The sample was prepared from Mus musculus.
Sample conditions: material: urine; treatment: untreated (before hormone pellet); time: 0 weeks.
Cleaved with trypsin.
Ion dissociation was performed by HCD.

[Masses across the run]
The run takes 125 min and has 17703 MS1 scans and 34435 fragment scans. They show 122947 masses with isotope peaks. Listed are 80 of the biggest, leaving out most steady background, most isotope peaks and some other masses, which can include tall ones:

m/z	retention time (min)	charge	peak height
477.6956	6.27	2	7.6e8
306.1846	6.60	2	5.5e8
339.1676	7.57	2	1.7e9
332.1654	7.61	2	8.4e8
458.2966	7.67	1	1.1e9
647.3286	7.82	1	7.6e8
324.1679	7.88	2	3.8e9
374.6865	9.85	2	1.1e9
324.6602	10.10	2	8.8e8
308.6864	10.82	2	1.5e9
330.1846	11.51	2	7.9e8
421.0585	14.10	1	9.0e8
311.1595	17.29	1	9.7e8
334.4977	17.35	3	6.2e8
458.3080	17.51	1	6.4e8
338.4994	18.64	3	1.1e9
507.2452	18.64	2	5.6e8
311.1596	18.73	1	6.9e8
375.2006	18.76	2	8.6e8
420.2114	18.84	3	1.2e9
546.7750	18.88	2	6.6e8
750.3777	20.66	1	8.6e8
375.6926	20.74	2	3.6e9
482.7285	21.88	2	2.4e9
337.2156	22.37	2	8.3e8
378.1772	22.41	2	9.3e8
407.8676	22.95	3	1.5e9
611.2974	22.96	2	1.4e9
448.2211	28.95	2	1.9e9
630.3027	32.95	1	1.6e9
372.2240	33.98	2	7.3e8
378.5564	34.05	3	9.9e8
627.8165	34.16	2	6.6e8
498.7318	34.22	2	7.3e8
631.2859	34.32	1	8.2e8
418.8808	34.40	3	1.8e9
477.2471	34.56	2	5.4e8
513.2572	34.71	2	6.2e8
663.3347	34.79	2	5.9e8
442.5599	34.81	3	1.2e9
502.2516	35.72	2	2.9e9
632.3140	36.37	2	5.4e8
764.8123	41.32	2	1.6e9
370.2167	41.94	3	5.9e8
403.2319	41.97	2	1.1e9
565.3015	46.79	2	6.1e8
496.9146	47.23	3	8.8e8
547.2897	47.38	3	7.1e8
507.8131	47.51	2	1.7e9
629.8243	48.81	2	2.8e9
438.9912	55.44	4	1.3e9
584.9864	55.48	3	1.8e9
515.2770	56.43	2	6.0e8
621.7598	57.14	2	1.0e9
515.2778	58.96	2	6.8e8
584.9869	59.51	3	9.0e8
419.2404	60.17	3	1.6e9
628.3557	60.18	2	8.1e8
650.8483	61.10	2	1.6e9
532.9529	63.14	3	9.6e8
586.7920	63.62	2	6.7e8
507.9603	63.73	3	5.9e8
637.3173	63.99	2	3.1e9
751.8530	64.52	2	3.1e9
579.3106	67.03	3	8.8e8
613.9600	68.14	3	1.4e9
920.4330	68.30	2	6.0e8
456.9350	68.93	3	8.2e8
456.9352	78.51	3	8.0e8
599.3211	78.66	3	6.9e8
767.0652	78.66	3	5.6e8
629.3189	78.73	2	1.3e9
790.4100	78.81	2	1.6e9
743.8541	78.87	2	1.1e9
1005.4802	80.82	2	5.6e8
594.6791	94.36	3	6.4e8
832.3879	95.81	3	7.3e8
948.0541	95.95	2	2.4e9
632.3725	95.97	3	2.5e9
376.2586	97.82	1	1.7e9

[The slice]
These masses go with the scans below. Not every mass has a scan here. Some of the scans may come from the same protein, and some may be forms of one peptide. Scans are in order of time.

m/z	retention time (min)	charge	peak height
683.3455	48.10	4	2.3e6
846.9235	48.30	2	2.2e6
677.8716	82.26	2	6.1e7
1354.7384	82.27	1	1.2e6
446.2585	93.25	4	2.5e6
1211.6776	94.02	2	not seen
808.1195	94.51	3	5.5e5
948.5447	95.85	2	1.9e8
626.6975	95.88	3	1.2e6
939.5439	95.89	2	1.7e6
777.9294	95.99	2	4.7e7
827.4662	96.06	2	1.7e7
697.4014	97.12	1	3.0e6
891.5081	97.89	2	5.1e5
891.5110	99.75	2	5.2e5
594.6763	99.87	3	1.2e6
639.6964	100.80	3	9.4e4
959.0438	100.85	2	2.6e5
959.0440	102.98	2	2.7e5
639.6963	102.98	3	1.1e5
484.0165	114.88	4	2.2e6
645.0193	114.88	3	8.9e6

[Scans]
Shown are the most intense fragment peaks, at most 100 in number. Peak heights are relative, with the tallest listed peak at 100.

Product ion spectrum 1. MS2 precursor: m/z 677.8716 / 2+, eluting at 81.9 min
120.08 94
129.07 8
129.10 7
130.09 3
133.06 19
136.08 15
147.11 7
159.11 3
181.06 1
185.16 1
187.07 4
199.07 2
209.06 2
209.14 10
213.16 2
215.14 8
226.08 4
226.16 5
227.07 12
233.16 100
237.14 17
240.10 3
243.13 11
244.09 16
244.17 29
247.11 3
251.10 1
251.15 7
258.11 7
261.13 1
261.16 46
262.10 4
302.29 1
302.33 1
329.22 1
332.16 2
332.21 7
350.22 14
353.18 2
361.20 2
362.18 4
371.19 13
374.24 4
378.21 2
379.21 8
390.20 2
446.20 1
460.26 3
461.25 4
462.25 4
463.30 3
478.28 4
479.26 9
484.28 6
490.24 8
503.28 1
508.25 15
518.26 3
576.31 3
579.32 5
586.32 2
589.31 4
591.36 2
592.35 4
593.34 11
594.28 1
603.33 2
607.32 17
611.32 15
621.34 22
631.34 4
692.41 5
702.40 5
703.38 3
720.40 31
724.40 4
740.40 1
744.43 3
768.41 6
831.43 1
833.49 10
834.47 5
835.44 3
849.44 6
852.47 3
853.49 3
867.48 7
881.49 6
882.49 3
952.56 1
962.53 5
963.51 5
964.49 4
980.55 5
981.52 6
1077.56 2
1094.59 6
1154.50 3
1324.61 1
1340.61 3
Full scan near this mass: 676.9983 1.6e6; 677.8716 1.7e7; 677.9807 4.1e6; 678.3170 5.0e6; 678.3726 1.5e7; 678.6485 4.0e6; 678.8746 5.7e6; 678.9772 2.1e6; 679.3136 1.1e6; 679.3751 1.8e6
Best hit: LFLEQIHVLEN
Posterior probability: 99%
Source protein: Major urinary protein 11 (Mup11, P04938) (or a close relative)
Interpreted peaks: 120.08 [immonium F]; 133.06 [y1]; 185.16 [internal-VL-28]; 209.14 [internal-HV-28]; 213.16 [internal-VL]; 215.14 [internal-LE-28]; 233.16 [a2]; 237.14 [internal-HV]; 240.10 [internal-EQ-18]; 243.13 [internal-LE]; 244.09 [y2-18]; 251.15 [internal-IH]; 258.11 [internal-EQ]; 261.16 [b2]; 262.10 [y2]; 350.22 [internal-IHV]; 353.18 [internal-LEQ-18]; 371.19 [internal-LEQ]; 374.24 [b3]; 379.21 [internal-QIH]; 390.20 [internal-FLE]; 463.30 [internal-IHVL]; 478.28 [internal-QIHV]; 479.26 [internal-HVLE]; 484.28 [internal-LEQI]; 503.28 [b4]; 508.25 [internal-EQIH]; 518.26 [internal-FLEQ]; 594.28 [y5-17]; 603.33 [b10-17^2]; 611.32 [y5]; 621.34 [y10^2]; 631.34 [b5]; 724.40 [y6]; 744.43 [b6]; 835.44 [y7-17]; 852.47 [y7]; 881.49 [b7]; 952.56 [a8]; 962.53 [b8-18]; 963.51 [y8-18]; 964.49 [y8-17]; 980.55 [b8]; 981.52 [y8]; 1077.56 [y9-17]; 1094.59 [y9]

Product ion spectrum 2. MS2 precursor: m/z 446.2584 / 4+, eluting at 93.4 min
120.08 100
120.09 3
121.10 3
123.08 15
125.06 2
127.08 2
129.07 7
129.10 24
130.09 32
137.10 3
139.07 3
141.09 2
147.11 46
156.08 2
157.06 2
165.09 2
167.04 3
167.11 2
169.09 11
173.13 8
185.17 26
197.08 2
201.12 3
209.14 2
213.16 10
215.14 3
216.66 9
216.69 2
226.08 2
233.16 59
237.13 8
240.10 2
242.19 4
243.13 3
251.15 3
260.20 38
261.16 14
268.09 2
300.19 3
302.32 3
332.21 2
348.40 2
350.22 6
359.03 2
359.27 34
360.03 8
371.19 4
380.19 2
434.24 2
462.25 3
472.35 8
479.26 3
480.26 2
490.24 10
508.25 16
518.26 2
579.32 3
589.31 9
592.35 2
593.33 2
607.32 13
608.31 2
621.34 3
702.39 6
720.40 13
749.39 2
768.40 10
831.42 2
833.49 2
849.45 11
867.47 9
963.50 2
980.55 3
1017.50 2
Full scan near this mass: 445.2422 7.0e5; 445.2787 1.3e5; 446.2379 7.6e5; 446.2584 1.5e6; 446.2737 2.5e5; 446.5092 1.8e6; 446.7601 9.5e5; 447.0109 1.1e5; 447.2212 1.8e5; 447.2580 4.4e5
Best hit: FLEQIHVLENSLVLK
Posterior probability: 99%
Source protein: Major urinary protein 11 (Mup11, P04938) (or a close relative)
Interpreted peaks: 120.08 [immonium F]; 129.10 [y1-18]; 130.09 [y1-17]; 147.11 [y1]; 173.13 [internal-SL-28]; 185.17 [internal-VL-28]; 201.12 [internal-SL]; 209.14 [internal-HV-28]; 213.16 [internal-VL]; 215.14 [internal-LE-28]; 233.16 [a2]; 237.13 [internal-HV]; 242.19 [y2-18]; 243.13 [internal-LE]; 251.15 [internal-IH]; 260.20 [y2]; 261.16 [b2]; 300.19 [internal-SLV]; 350.22 [internal-IHV]; 359.27 [y3]; 371.19 [internal-LEQ]; 434.24 [b7^2]; 472.35 [y4]; 479.26 [internal-HVLE]; 508.25 [internal-EQIH]; 518.26 [b4]; 768.40 [b6]; 867.47 [b7]; 980.55 [b8]

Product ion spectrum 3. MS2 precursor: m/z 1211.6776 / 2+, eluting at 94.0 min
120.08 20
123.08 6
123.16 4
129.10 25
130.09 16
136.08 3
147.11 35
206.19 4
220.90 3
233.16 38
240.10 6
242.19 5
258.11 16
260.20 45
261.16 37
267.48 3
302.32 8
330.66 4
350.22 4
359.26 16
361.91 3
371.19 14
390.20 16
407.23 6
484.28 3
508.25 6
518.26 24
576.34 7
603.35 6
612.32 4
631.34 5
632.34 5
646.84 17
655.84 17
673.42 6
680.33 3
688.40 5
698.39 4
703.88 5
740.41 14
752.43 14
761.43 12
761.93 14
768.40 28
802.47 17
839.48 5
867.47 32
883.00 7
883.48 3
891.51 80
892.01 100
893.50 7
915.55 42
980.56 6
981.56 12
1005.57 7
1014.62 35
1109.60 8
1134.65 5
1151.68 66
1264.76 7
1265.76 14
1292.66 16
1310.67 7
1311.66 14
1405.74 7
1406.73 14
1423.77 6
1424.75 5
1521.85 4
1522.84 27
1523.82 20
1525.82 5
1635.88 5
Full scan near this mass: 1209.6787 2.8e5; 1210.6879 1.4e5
Against scan 2, this peptide measures about 640.34 Da heavier. Recurring here: scan 2's b2, b4, b6, b7 and b8.
Best hit: FLEQIHVLENSLVLKFHTVR
Posterior probability: 99%
Source protein: Major urinary protein 11 (Mup11, P04938) (or a close relative)
Interpreted peaks: 120.08 [immonium F]; 233.16 [a2]; 261.16 [b2]; 350.22 [internal-IHV]; 371.19 [internal-LEQ]; 390.20 [b3]; 484.28 [internal-LEQI]; 508.25 [internal-EQIH]; 518.26 [b4]; 603.35 [a5]; 612.32 [b10^2]; 631.34 [b5]; 646.84 [b11-18^2]; 655.84 [b11^2]; 703.88 [b12-17^2]; 740.41 [a6]; 768.40 [b6]; 839.48 [a7]; 867.47 [b7]; 980.56 [b8]; 1109.60 [b9]; 1292.66 [b11-18]; 1310.67 [b11]; 1405.74 [b12-18]; 1406.73 [b12-17]; 1423.77 [b12]; 1522.84 [b13]

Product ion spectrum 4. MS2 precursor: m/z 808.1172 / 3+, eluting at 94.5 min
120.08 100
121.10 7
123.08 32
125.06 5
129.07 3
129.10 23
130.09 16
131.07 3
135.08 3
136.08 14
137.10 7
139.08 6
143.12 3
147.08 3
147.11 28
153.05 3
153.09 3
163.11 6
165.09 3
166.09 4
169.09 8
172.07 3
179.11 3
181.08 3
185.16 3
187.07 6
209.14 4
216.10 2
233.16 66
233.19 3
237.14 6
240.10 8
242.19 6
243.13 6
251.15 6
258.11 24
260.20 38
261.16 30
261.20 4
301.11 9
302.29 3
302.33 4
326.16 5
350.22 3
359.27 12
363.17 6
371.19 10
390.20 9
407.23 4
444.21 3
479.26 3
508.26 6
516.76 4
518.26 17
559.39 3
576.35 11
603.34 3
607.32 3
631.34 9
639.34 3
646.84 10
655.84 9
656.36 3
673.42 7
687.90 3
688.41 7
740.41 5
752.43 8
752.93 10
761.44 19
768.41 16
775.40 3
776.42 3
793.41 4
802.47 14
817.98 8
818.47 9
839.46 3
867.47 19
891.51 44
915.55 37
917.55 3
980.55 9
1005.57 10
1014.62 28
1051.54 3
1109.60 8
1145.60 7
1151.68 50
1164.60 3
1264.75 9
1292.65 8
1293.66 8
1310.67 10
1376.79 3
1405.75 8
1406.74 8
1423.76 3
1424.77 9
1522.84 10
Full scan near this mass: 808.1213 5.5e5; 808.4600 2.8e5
The same neutral mass as scan 3, in a different charge state. Recurring here: that scan's b6, b7, b8, b9, b11, b11^2, b12 and b13.
Best hit: FLEQIHVLENSLVLKFHTVR
Posterior probability: 90%
Source protein: Major urinary protein 11 (Mup11, P04938) (or a close relative)
Interpreted peaks: 120.08 [immonium F]; 233.16 [a2]; 261.16 [b2]; 350.22 [internal-IHV]; 371.19 [internal-LEQ]; 390.20 [b3]; 444.21 [internal-LENS]; 479.26 [internal-HVLE]; 508.26 [internal-EQIH]; 518.26 [b4]; 631.34 [b5]; 646.84 [b11-18^2]; 655.84 [b11^2]; 740.41 [a6]; 768.41 [b6]; 867.47 [b7]; 980.55 [b8]; 1109.60 [b9]; 1293.66 [b11-17]; 1310.67 [b11]; 1405.75 [b12-18]; 1406.74 [b12-17]; 1423.76 [b12]; 1522.84 [b13]

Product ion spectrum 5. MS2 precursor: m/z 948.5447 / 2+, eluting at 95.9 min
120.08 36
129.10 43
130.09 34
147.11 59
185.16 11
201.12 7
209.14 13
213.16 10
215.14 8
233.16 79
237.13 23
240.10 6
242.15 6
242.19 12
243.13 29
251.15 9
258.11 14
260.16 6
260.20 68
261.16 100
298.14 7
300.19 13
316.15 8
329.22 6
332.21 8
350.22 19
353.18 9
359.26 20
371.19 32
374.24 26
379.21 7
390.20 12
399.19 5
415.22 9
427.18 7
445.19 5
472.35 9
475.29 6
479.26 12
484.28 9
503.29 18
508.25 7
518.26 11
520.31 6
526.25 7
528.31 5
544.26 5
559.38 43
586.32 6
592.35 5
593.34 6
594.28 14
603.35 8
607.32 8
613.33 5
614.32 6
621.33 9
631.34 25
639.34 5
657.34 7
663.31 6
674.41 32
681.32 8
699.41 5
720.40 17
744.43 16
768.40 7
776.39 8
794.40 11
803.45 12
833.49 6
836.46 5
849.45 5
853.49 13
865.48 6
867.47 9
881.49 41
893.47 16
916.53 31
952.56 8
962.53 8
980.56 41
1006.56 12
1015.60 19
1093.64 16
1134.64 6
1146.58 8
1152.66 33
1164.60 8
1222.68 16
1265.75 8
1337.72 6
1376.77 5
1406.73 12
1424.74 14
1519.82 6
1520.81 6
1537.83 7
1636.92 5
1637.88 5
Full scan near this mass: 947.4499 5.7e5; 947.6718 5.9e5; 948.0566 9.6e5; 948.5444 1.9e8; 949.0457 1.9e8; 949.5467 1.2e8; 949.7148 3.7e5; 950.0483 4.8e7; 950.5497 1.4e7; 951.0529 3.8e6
Against scan 2, the neutral mass is about 114.07 Da heavier. Recurring here: scan 2's y1, y2, y3 and y4.
Best hit: LFLEQIHVLEN(+0.98)SLVLK
Posterior probability: 99%
Source protein: Major urinary protein 11 (Mup11, P04938) (or a close relative)
Interpreted peaks: 120.08 [immonium F]; 129.10 [y1-18]; 130.09 [y1-17]; 147.11 [y1]; 185.16 [internal-VL-28]; 201.12 [internal-SL]; 209.14 [internal-HV-28]; 213.16 [internal-VL]; 215.14 [internal-LE-28]; 233.16 [a2]; 237.13 [internal-HV]; 240.10 [internal-EQ-18]; 242.15 [internal-QI]; 242.19 [y2-18]; 243.13 [internal-LE]; 251.15 [internal-IH]; 258.11 [internal-EQ]; 260.20 [y2]; 261.16 [b2]; 298.14 [internal-N(+0.98)SL-18]; 300.19 [internal-SLV]; 316.15 [internal-N(+0.98)SL]; 350.22 [internal-IHV]; 353.18 [internal-LEQ-18]; 359.26 [y3]; 371.19 [internal-LEQ]; 374.24 [b3]; 379.21 [internal-QIH]; 390.20 [internal-FLE]; 415.22 [internal-N(+0.98)SLV]; 445.19 [internal-LEN(+0.98)S]; 472.35 [y4]; 475.29 [a4]; 479.26 [internal-HVLE]; 484.28 [internal-LEQI]; 503.29 [b4]; 508.25 [internal-EQIH]; 518.26 [internal-FLEQ]; 559.38 [y5]; 603.35 [a5]; 613.33 [b5-18]; 614.32 [b5-17]; 631.34 [b5]; 674.41 [y6]; 744.43 [b6]; 803.45 [y7]; 853.49 [a7]; 881.49 [b7]; 916.53 [y8]; 952.56 [a8]; 980.56 [b8]; 1015.60 [y9]; 1093.64 [b9]; 1134.64 [y10-18]; 1152.66 [y10]; 1222.68 [b10]; 1265.75 [y11]; 1337.72 [b11]; 1376.77 [y12-17]; 1406.73 [b12-18]; 1424.74 [b12]; 1519.82 [b13-18]; 1520.81 [b13-18 isotope]; 1537.83 [b13]

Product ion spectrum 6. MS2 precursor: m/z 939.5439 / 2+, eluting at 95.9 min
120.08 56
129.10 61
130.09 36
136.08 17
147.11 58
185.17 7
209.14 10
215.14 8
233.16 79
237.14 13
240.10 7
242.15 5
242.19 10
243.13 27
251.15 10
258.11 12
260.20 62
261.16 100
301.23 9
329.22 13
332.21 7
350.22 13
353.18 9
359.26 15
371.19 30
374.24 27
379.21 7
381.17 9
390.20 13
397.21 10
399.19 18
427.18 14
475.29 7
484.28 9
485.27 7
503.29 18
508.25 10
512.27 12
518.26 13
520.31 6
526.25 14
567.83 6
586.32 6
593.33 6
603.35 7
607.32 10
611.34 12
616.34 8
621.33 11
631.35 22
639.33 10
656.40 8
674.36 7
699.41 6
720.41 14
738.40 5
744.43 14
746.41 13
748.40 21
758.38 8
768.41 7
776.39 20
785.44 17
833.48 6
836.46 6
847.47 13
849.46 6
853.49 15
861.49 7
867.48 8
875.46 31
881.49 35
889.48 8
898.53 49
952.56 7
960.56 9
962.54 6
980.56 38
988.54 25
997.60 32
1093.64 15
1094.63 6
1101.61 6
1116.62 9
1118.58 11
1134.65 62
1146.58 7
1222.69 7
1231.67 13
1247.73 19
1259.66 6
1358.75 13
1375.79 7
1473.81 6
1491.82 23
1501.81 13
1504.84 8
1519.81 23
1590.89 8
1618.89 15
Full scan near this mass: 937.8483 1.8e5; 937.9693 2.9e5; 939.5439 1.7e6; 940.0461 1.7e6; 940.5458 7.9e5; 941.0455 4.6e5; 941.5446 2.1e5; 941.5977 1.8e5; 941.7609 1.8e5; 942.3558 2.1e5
Compared with scan 5, the neutral mass is about 18.00 Da lighter. Shared peaks include that scan's b6, b7, b8, b9, b10, y1, y2 and y3. Shifted by that mass: that scan's b13 to 1519.81, y6 to 656.40, y7 to 785.44, y8 to 898.53, y9 to 997.60.
Best hit: LFLEQIHVLEN(-17.03)SLVLK
Posterior probability: 70%
Source protein: Major urinary protein 11 (Mup11, P04938) (or a close relative), if the peptide is right
Interpreted peaks: 120.08 [immonium F]; 129.10 [y1-18]; 130.09 [y1-17]; 147.11 [y1]; 209.14 [internal-HV-28]; 215.14 [internal-LE-28]; 233.16 [a2]; 237.14 [internal-HV]; 240.10 [internal-EQ-18]; 242.15 [internal-QI]; 242.19 [y2-18]; 243.13 [internal-LE]; 251.15 [internal-IH]; 258.11 [internal-EQ]; 260.20 [y2]; 261.16 [b2]; 350.22 [internal-IHV]; 353.18 [internal-LEQ-18]; 359.26 [y3]; 371.19 [internal-LEQ]; 374.24 [b3]; 379.21 [internal-QIH]; 390.20 [internal-FLE]; 397.21 [internal-N(-17.03)SLV]; 427.18 [internal-LEN(-17.03)S]; 475.29 [a4]; 484.28 [internal-LEQI]; 485.27 [b4-18]; 503.29 [b4]; 508.25 [internal-EQIH]; 518.26 [internal-FLEQ]; 567.83 [y10^2]; 603.35 [a5]; 631.35 [b5]; 656.40 [y6]; 744.43 [b6]; 785.44 [y7]; 853.49 [a7]; 881.49 [b7]; 898.53 [y8]; 952.56 [a8]; 962.54 [b8-18]; 980.56 [b8]; 997.60 [y9]; 1093.64 [b9]; 1134.65 [y10]; 1222.69 [b10]; 1247.73 [y11]; 1375.79 [y12]; 1491.82 [a13]; 1501.81 [b13-18]; 1504.84 [y13]; 1519.81 [b13]; 1590.89 [a14]; 1618.89 [b14]

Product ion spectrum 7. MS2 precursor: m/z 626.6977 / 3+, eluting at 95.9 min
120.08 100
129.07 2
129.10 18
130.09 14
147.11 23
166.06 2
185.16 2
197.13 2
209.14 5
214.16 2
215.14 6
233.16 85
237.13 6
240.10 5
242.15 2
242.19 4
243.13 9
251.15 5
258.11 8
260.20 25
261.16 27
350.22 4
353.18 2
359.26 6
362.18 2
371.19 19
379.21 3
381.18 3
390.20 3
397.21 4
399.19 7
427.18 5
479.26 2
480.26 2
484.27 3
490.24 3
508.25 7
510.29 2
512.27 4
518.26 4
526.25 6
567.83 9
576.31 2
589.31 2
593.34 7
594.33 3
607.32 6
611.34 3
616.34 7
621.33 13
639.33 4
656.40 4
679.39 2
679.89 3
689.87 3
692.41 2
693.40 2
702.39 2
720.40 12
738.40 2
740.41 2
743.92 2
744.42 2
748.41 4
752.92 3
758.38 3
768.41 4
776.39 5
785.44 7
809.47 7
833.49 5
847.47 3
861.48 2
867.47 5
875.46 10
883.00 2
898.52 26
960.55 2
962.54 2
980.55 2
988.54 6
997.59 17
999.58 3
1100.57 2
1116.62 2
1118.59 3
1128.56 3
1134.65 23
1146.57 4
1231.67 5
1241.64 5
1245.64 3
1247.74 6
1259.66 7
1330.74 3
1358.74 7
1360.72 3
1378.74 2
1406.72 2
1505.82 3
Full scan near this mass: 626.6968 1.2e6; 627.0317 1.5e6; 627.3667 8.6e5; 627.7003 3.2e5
Relative to scan 5, this peptide measures about 18.00 Da lighter. Shared peaks include that scan's b2, b6, b8, y1, y2 and y3. Moved by the same mass: scan 5's b12 to 1406.72, y6 to 656.40, y7 to 785.44, y8 to 898.52, y9 to 997.59.
Best hit: LFLEQIHVLEN(-17.03)SLVLK
Posterior probability: 70%
Source protein: Major urinary protein 11 (Mup11, P04938) (or a close relative), if the peptide is right
Interpreted peaks: 120.08 [immonium F]; 129.10 [y1-18]; 130.09 [y1-17]; 147.11 [y1]; 209.14 [internal-HV-28]; 214.16 [internal-QI-28]; 215.14 [internal-LE-28]; 233.16 [a2]; 237.13 [internal-HV]; 240.10 [internal-EQ-18]; 242.15 [internal-QI]; 242.19 [y2-18]; 243.13 [internal-LE]; 251.15 [internal-IH]; 258.11 [internal-EQ]; 260.20 [y2]; 261.16 [b2]; 350.22 [internal-IHV]; 353.18 [internal-LEQ-18]; 359.26 [y3]; 371.19 [internal-LEQ]; 379.21 [internal-QIH]; 390.20 [internal-FLE]; 397.21 [internal-N(-17.03)SLV]; 427.18 [internal-LEN(-17.03)S]; 479.26 [internal-HVLE]; 484.27 [internal-LEQI]; 508.25 [internal-EQIH]; 518.26 [internal-FLEQ]; 567.83 [y10^2]; 656.40 [y6]; 679.39 [y12-18^2]; 679.89 [y12-17^2]; 743.92 [y13-18^2]; 744.42 [b6]; 752.92 [y13^2]; 768.41 [y7-17]; 785.44 [y7]; 809.47 [y14^2]; 883.00 [y15^2]; 898.52 [y8]; 962.54 [b8-18]; 980.55 [b8]; 997.59 [y9]; 1134.65 [y10]; 1247.74 [y11]; 1378.74 [a12]; 1406.72 [b12]

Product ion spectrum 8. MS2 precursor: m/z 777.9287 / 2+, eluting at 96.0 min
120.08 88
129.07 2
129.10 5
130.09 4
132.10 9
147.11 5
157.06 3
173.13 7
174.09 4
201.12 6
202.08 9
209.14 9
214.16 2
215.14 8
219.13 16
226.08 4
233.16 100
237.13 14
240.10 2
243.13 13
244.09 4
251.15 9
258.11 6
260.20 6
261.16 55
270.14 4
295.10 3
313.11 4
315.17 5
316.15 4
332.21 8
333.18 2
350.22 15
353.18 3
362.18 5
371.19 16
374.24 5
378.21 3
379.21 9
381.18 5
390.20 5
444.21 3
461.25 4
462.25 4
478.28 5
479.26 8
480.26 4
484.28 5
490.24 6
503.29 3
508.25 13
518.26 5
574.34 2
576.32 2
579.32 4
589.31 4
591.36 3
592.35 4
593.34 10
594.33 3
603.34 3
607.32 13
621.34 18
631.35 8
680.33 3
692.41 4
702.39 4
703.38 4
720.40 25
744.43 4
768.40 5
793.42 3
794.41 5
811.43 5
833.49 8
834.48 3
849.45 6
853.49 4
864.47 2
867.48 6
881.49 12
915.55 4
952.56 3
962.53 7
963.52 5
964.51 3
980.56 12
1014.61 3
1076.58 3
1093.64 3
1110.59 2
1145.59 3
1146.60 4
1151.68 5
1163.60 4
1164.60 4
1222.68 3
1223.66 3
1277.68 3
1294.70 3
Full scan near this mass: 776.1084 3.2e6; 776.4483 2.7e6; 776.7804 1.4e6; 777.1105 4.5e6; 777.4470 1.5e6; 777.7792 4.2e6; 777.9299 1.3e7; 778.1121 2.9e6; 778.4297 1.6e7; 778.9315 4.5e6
Relative to scan 1, the neutral mass is about 200.11 Da heavier. Shared peaks include scan 1's b2, b3, b4, b5, b6, b7 and b8. Shifted by that mass: scan 1's y1 to 333.18 (y3 here), y5 to 811.43 (y7 here), y9 to 1294.70 (y11 here).
Best hit: LFLEQIHVLENSL
Posterior probability: 99%
Source protein: Major urinary protein 11 (Mup11, P04938) (or a close relative)
Interpreted peaks: 120.08 [immonium F]; 132.10 [y1]; 174.09 [internal-NS-28]; 201.12 [y2-18]; 202.08 [internal-NS]; 209.14 [internal-HV-28]; 215.14 [internal-LE-28]; 219.13 [y2]; 226.08 [internal-EN-18]; 233.16 [a2]; 237.13 [internal-HV]; 240.10 [internal-EQ-18]; 243.13 [internal-LE]; 244.09 [internal-EN]; 251.15 [internal-IH]; 258.11 [internal-EQ]; 261.16 [b2]; 315.17 [y3-18]; 316.15 [y3-17]; 333.18 [y3]; 350.22 [internal-IHV]; 353.18 [internal-LEQ-18]; 371.19 [internal-LEQ]; 374.24 [b3]; 379.21 [internal-QIH]; 390.20 [internal-FLE]; 444.21 [y4-18]; 478.28 [internal-QIHV]; 479.26 [internal-HVLE]; 484.28 [internal-LEQI]; 503.29 [b4]; 508.25 [internal-EQIH]; 518.26 [internal-FLEQ]; 603.34 [b10-17^2]; 631.35 [b5]; 703.38 [b12-18^2]; 744.43 [b6]; 793.42 [y7-18]; 794.41 [y7-17]; 811.43 [y7]; 853.49 [a7]; 864.47 [b7-17]; 881.49 [b7]; 952.56 [a8]; 963.52 [b8-17]; 980.56 [b8]; 1093.64 [b9]; 1163.60 [y10-18]; 1164.60 [y10-17]; 1222.68 [b10]; 1277.68 [y11-17]; 1294.70 [y11]

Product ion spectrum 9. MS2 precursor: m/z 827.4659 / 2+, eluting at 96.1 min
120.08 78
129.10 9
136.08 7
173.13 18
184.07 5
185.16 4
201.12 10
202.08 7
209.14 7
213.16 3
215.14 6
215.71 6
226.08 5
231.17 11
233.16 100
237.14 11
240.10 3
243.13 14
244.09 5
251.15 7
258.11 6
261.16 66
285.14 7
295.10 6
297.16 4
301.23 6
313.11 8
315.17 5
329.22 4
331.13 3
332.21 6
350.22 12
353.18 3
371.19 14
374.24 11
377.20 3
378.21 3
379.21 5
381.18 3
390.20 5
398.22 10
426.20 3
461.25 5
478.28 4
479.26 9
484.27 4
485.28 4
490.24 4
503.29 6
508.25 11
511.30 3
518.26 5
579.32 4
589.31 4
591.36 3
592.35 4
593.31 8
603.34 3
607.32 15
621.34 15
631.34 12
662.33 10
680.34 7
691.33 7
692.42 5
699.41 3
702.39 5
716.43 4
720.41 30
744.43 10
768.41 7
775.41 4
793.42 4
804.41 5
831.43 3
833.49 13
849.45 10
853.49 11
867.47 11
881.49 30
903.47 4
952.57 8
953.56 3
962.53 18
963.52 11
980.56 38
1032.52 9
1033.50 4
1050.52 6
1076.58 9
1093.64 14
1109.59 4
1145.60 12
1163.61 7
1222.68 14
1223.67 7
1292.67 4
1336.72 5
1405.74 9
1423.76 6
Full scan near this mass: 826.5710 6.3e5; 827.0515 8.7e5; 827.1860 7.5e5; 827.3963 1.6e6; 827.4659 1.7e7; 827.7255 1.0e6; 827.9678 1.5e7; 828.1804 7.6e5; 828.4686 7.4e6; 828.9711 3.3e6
Relative to scan 8, this peptide measures about 99.07 Da heavier. Shared peaks include that scan's b3, b4, b5, b6, b7, b8, b9 and b10. Shifted by that mass: scan 8's y1 to 231.17 (y2 here).
Best hit: LFLEQIHVLENSLV
Posterior probability: 99%
Source protein: Major urinary protein 11 (Mup11, P04938) (or a close relative)
Interpreted peaks: 120.08 [immonium F]; 173.13 [internal-SL-28]; 184.07 [internal-NS-18]; 201.12 [internal-SL]; 202.08 [internal-NS]; 209.14 [internal-HV-28]; 213.16 [y2-18]; 215.14 [internal-LE-28]; 226.08 [internal-EN-18]; 231.17 [y2]; 233.16 [a2]; 237.14 [internal-HV]; 240.10 [internal-EQ-18]; 243.13 [internal-LE]; 244.09 [internal-EN]; 251.15 [internal-IH]; 258.11 [internal-EQ]; 261.16 [b2]; 297.16 [internal-NSL-18]; 313.11 [internal-ENS-18]; 315.17 [internal-NSL]; 331.13 [internal-ENS]; 350.22 [internal-IHV]; 353.18 [internal-LEQ-18]; 371.19 [internal-LEQ]; 374.24 [b3]; 379.21 [internal-QIH]; 390.20 [internal-FLE]; 478.28 [internal-QIHV]; 479.26 [internal-HVLE]; 484.27 [internal-LEQI]; 485.28 [b4-18]; 503.29 [b4]; 508.25 [internal-EQIH]; 518.26 [internal-FLEQ]; 631.34 [b5]; 716.43 [a6]; 744.43 [b6]; 853.49 [a7]; 881.49 [b7]; 980.56 [b8]; 1093.64 [b9]; 1222.68 [b10]; 1336.72 [b11]; 1405.74 [b12-18]; 1423.76 [b12]

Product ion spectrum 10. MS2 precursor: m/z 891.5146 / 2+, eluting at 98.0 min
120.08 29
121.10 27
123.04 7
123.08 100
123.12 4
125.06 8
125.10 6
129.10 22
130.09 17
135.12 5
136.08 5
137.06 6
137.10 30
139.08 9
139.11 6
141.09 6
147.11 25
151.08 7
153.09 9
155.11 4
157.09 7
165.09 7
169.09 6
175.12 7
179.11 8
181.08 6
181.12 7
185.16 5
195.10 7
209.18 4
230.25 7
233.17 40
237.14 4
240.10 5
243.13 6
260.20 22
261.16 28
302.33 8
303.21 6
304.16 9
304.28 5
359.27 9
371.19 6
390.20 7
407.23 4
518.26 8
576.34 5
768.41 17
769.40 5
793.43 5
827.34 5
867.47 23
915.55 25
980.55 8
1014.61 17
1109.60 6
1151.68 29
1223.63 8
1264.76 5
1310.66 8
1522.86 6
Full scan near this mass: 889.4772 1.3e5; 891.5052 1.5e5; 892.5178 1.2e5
Same neutral mass as scan 2, in a different charge state, but 5 min later. Recurring here: scan 2's b2, b4, b6, b7, b8, y1, y2 and y3.
Best hit: FLEQIHVLENSLVLK
Posterior probability: 99%
Source protein: Major urinary protein 11 (Mup11, P04938) (or a close relative)
Interpreted peaks: 120.08 [immonium F]; 129.10 [y1-18]; 130.09 [y1-17]; 147.11 [y1]; 233.17 [a2]; 237.14 [internal-HV]; 243.13 [internal-LE]; 260.20 [y2]; 261.16 [b2]; 359.27 [y3]; 371.19 [internal-LEQ]; 390.20 [b3]; 518.26 [b4]; 576.34 [y10^2]; 768.41 [b6]; 867.47 [b7]; 915.55 [y8]; 980.55 [b8]; 1014.61 [y9]; 1109.60 [b9]; 1151.68 [y10]; 1223.63 [b10]; 1264.76 [y11]; 1310.66 [b11]; 1522.86 [b13]

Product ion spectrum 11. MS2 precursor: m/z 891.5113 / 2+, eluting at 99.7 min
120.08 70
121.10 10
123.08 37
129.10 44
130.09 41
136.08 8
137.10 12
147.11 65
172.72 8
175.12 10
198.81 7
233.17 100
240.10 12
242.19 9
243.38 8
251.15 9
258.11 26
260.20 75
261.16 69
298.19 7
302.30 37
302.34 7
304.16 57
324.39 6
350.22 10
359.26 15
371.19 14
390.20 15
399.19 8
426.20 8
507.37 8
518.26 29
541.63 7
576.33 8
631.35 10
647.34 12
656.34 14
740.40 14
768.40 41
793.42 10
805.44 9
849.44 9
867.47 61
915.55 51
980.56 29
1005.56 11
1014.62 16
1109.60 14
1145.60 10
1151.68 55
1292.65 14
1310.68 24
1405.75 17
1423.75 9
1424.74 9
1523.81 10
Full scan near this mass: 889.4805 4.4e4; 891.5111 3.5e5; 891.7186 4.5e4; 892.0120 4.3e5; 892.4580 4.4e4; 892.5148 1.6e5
Same neutral mass as scan 2, in a different charge state, but 6 min later. Shared peaks include that scan's b2, b4, b6, b7, b8, y1, y2 and y3.
Best hit: FLEQIHVLENSLVLK
Posterior probability: 99%
Source protein: Major urinary protein 11 (Mup11, P04938) (or a close relative)
Interpreted peaks: 120.08 [immonium F]; 129.10 [y1-18]; 130.09 [y1-17]; 147.11 [y1]; 233.17 [a2]; 240.10 [internal-EQ-18]; 242.19 [y2-18]; 251.15 [internal-IH]; 258.11 [internal-EQ]; 260.20 [y2]; 261.16 [b2]; 350.22 [internal-IHV]; 359.26 [y3]; 371.19 [internal-LEQ]; 390.20 [b3]; 518.26 [b4]; 631.35 [b5]; 740.40 [a6]; 768.40 [b6]; 867.47 [b7]; 915.55 [y8]; 980.56 [b8]; 1014.62 [y9]; 1109.60 [b9]; 1151.68 [y10]; 1292.65 [b11-18]; 1310.68 [b11]; 1405.75 [b12-18]; 1423.75 [b12]

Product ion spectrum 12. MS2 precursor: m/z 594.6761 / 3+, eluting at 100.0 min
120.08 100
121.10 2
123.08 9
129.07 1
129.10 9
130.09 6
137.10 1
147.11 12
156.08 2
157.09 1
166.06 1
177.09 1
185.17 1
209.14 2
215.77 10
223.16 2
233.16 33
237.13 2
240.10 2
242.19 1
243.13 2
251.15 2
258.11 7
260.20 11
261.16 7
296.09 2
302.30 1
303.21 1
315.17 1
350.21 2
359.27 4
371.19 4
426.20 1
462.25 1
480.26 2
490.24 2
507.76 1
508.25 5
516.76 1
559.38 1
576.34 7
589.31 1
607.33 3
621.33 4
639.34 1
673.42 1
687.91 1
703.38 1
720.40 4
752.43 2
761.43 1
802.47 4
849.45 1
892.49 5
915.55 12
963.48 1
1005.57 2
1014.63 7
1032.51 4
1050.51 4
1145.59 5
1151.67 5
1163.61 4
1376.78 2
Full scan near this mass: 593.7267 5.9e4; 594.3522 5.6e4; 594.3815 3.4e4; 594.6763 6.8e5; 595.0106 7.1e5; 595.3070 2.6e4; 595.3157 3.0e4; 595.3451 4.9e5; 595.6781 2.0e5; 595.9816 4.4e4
Same neutral mass as scan 11, in a different charge state and at about the same time. Recurring here: scan 11's b2, y1, y2, y3, y8, y9 and y10.
Best hit: FLEQIHVLENSLVLK
Posterior probability: 99%
Source protein: Major urinary protein 11 (Mup11, P04938) (or a close relative)
Interpreted peaks: 120.08 [immonium F]; 129.10 [y1-18]; 130.09 [y1-17]; 147.11 [y1]; 209.14 [internal-HV-28]; 223.16 [internal-IH-28]; 233.16 [a2]; 237.13 [internal-HV]; 240.10 [internal-EQ-18]; 242.19 [y2-18]; 243.13 [internal-LE]; 251.15 [internal-IH]; 258.11 [internal-EQ]; 260.20 [y2]; 261.16 [b2]; 359.27 [y3]; 371.19 [internal-LEQ]; 508.25 [internal-EQIH]; 559.38 [y5]; 576.34 [y10^2]; 673.42 [y6]; 687.91 [y12-18^2]; 703.38 [b12-18^2]; 752.43 [y13-18^2]; 761.43 [y13^2]; 802.47 [y7]; 849.45 [b7-18]; 915.55 [y8]; 1014.63 [y9]; 1151.67 [y10]

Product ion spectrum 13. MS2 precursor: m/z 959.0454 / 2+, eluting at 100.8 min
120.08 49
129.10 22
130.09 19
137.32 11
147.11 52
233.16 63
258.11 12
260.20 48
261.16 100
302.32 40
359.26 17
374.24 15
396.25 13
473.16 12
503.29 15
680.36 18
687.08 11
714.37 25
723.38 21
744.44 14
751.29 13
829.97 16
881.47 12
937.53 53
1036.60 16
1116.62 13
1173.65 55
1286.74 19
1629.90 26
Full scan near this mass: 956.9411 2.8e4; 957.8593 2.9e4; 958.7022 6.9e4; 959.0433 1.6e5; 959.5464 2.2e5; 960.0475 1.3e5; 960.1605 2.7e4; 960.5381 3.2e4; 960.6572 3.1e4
Against scan 5, the neutral mass is about 21.00 Da heavier. Shared peaks include that scan's b2, b3, b4, b6, y1, y2 and y3. Moved by the same mass: that scan's y8 to 937.53, y9 to 1036.60, y10 to 1173.65, y11 to 1286.74.
Best hit: LFLEQIHVLENSLVLK + a sodium ion in place of a proton (+21.982 Da) (site open)
Posterior probability: 90%
Source protein: Major urinary protein 11 (Mup11, P04938) (or a close relative)
Interpreted peaks: 120.08 [immonium F]; 129.10 [y1-18]; 130.09 [y1-17]; 147.11 [y1]; 233.16 [a2]; 258.11 [internal-EQ]; 260.20 [y2]; 261.16 [b2]; 359.26 [y3]; 374.24 [b3]; 503.29 [b4]; 714.37 [b12-18^2]; 723.38 [b12^2]; 744.44 [b6]; 937.53 [y8]; 1036.60 [y9]; 1173.65 [y10]; 1286.74 [y11]

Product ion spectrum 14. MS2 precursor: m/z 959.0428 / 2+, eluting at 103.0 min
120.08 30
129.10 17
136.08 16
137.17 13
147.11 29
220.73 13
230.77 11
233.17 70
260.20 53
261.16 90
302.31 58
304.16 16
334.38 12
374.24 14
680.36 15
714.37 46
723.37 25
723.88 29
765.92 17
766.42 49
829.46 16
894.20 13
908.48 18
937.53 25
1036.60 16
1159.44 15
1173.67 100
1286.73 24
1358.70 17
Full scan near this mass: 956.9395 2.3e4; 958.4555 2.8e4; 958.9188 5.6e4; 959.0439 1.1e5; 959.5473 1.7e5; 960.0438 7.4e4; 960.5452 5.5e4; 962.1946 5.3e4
The same precursor as scan 13, but 2 min later. Recurring here: scan 13's b3, b12^2, y1, y2, y8, y9, y10 and y11.
Best hit: LFLEQIHVLENSLVLK, carrying a sodium ion in place of a proton (+21.982 Da) at an undetermined site
Posterior probability: 90%
Source protein: Major urinary protein 11 (Mup11, P04938) (or a close relative)
Interpreted peaks: 120.08 [immonium F]; 129.10 [y1-18]; 147.11 [y1]; 233.17 [a2]; 260.20 [y2]; 261.16 [b2]; 374.24 [b3]; 714.37 [b12-18^2]; 723.37 [b12^2]; 829.46 [b14^2]; 937.53 [y8]; 1036.60 [y9]; 1173.67 [y10]; 1286.73 [y11]; 1358.70 [b11]

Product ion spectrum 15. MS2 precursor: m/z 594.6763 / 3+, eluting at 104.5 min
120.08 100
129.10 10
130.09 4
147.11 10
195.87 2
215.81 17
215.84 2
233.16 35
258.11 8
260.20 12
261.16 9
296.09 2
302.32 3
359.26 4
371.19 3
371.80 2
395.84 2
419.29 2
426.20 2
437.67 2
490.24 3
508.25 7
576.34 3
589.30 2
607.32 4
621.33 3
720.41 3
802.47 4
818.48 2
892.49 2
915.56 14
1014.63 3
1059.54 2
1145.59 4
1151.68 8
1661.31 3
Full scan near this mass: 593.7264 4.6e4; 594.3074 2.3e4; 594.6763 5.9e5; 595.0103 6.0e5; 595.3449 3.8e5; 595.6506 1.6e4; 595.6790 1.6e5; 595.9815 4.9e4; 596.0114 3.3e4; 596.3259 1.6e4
The same precursor as scan 12, but 5 min later. Recurring here: that scan's y1, y2, y3, y7, y8, y9, y10 and y10^2.
Best hit: FLEQIHVLENSLVLK
Posterior probability: 99%
Source protein: Major urinary protein 11 (Mup11, P04938) (or a close relative)
Interpreted peaks: 120.08 [immonium F]; 129.10 [y1-18]; 130.09 [y1-17]; 147.11 [y1]; 233.16 [a2]; 258.11 [internal-EQ]; 260.20 [y2]; 261.16 [b2]; 359.26 [y3]; 371.19 [internal-LEQ]; 508.25 [internal-EQIH]; 576.34 [y10^2]; 802.47 [y7]; 915.56 [y8]; 1014.63 [y9]; 1151.68 [y10]

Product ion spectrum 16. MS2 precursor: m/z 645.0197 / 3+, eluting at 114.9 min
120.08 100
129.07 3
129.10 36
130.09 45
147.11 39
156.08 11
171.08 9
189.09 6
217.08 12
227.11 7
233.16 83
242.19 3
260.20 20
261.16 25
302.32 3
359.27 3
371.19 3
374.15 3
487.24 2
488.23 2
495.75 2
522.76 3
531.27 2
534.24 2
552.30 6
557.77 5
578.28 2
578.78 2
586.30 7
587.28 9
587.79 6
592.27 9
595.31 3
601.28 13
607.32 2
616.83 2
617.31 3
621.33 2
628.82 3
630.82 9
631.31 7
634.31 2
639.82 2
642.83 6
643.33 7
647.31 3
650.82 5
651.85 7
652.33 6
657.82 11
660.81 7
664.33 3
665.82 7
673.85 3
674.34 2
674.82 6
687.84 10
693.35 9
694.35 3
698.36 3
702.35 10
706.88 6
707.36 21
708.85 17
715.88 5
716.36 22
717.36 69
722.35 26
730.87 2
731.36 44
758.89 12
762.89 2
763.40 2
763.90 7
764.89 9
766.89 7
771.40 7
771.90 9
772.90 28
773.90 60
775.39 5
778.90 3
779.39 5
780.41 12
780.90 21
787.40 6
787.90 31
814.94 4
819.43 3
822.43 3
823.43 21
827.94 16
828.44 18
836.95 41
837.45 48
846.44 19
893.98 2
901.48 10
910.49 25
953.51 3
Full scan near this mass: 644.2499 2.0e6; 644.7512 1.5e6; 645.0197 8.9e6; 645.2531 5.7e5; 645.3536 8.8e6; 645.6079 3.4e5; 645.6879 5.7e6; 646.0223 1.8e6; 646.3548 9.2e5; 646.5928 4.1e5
Compared with scan 13, the neutral mass is about 15.96 Da heavier. Shared peaks include that scan's b2, y1, y2 and y3. Moved by the same mass, divided by the ion's charge: that scan's b12^2 to 731.36, y8 to 953.51.
Best hit: LFLEQIHVLENSLVLK + a calcium ion in place of two protons (+37.947 Da) (site open)
Posterior probability: 90%
Source protein: Major urinary protein 11 (Mup11, P04938) (or a close relative)
Interpreted peaks: 120.08 [immonium F]; 129.10 [y1-18]; 130.09 [y1-17]; 147.11 [y1]; 233.16 [a2]; 242.19 [y2-18]; 260.20 [y2]; 261.16 [b2]; 359.27 [y3]; 371.19 [internal-LEQ]; 595.31 [y10^2]; 607.32 [y15^3]; 630.82 [b10^2]; 687.84 [b11^2]; 706.88 [y12-18^2]; 715.88 [y12^2]; 722.35 [b12-18^2]; 731.36 [b12^2]; 771.40 [y13-18^2]; 771.90 [y13-17^2]; 778.90 [b13-18^2]; 779.39 [b13-17^2]; 780.41 [y13^2]; 787.90 [b13^2]; 827.94 [y14-18^2]; 828.44 [y14-18^2 isotope]; 836.95 [y14^2]; 837.45 [b14^2]; 893.98 [b15^2]; 901.48 [y15-18^2]; 910.49 [y15^2]; 953.51 [y8]

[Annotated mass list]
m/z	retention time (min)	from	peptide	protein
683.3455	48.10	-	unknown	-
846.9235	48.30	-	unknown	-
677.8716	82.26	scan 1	LFLEQIHVLEN	Mup11 (or a close relative)
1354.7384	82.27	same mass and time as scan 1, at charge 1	LFLEQIHVLEN	Mup11 (or a close relative)
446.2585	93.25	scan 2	FLEQIHVLENSLVLK	Mup11 (or a close relative)
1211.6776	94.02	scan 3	FLEQIHVLENSLVLKFHTVR	Mup11 (or a close relative)
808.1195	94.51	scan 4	FLEQIHVLENSLVLKFHTVR	Mup11 (or a close relative)
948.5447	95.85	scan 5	LFLEQIHVLEN(+0.98)SLVLK	Mup11 (or a close relative)
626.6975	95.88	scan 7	LFLEQIHVLEN(-17.03)SLVLK (uncertain)	Mup11 (or a close relative), if the peptide is right
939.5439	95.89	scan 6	LFLEQIHVLEN(-17.03)SLVLK (uncertain)	Mup11 (or a close relative), if the peptide is right
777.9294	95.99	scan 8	LFLEQIHVLENSL	Mup11 (or a close relative)
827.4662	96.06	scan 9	LFLEQIHVLENSLV	Mup11 (or a close relative)
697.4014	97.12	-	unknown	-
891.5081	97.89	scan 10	FLEQIHVLENSLVLK	Mup11 (or a close relative)
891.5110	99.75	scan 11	FLEQIHVLENSLVLK	Mup11 (or a close relative)
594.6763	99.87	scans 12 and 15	FLEQIHVLENSLVLK	Mup11 (or a close relative)
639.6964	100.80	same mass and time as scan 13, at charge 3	LFLEQIHVLENSLVLK + a sodium ion in place of a proton (+21.982 Da) (site open)	Mup11 (or a close relative)
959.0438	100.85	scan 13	LFLEQIHVLENSLVLK plus a sodium ion in place of a proton (+21.982 Da), site not determined	Mup11 (or a close relative)
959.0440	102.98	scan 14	LFLEQIHVLENSLVLK + a sodium ion in place of a proton (+21.982 Da) (site open)	Mup11 (or a close relative)
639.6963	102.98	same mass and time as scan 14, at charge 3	LFLEQIHVLENSLVLK, carrying a sodium ion in place of a proton (+21.982 Da) at an undetermined site	Mup11 (or a close relative)
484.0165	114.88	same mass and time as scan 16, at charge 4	LFLEQIHVLENSLVLK and a calcium ion in place of two protons (+37.947 Da), position not fixed by the fragments	Mup11 (or a close relative)
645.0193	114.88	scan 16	LFLEQIHVLENSLVLK with a calcium ion in place of two protons (+37.947 Da); the site is not settled	Mup11 (or a close relative)

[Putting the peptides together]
- Scans 1, 2, 3, 4, 5, 8, 9, 10, 11, 12, 13, 14, 15 and 16: 6 peptides of Major urinary protein 11 (Mup11, P04938). These scans cover residues 59-79 of its 181 residues. Each could also come from a close relative. Scans 6 and 7 may belong here too.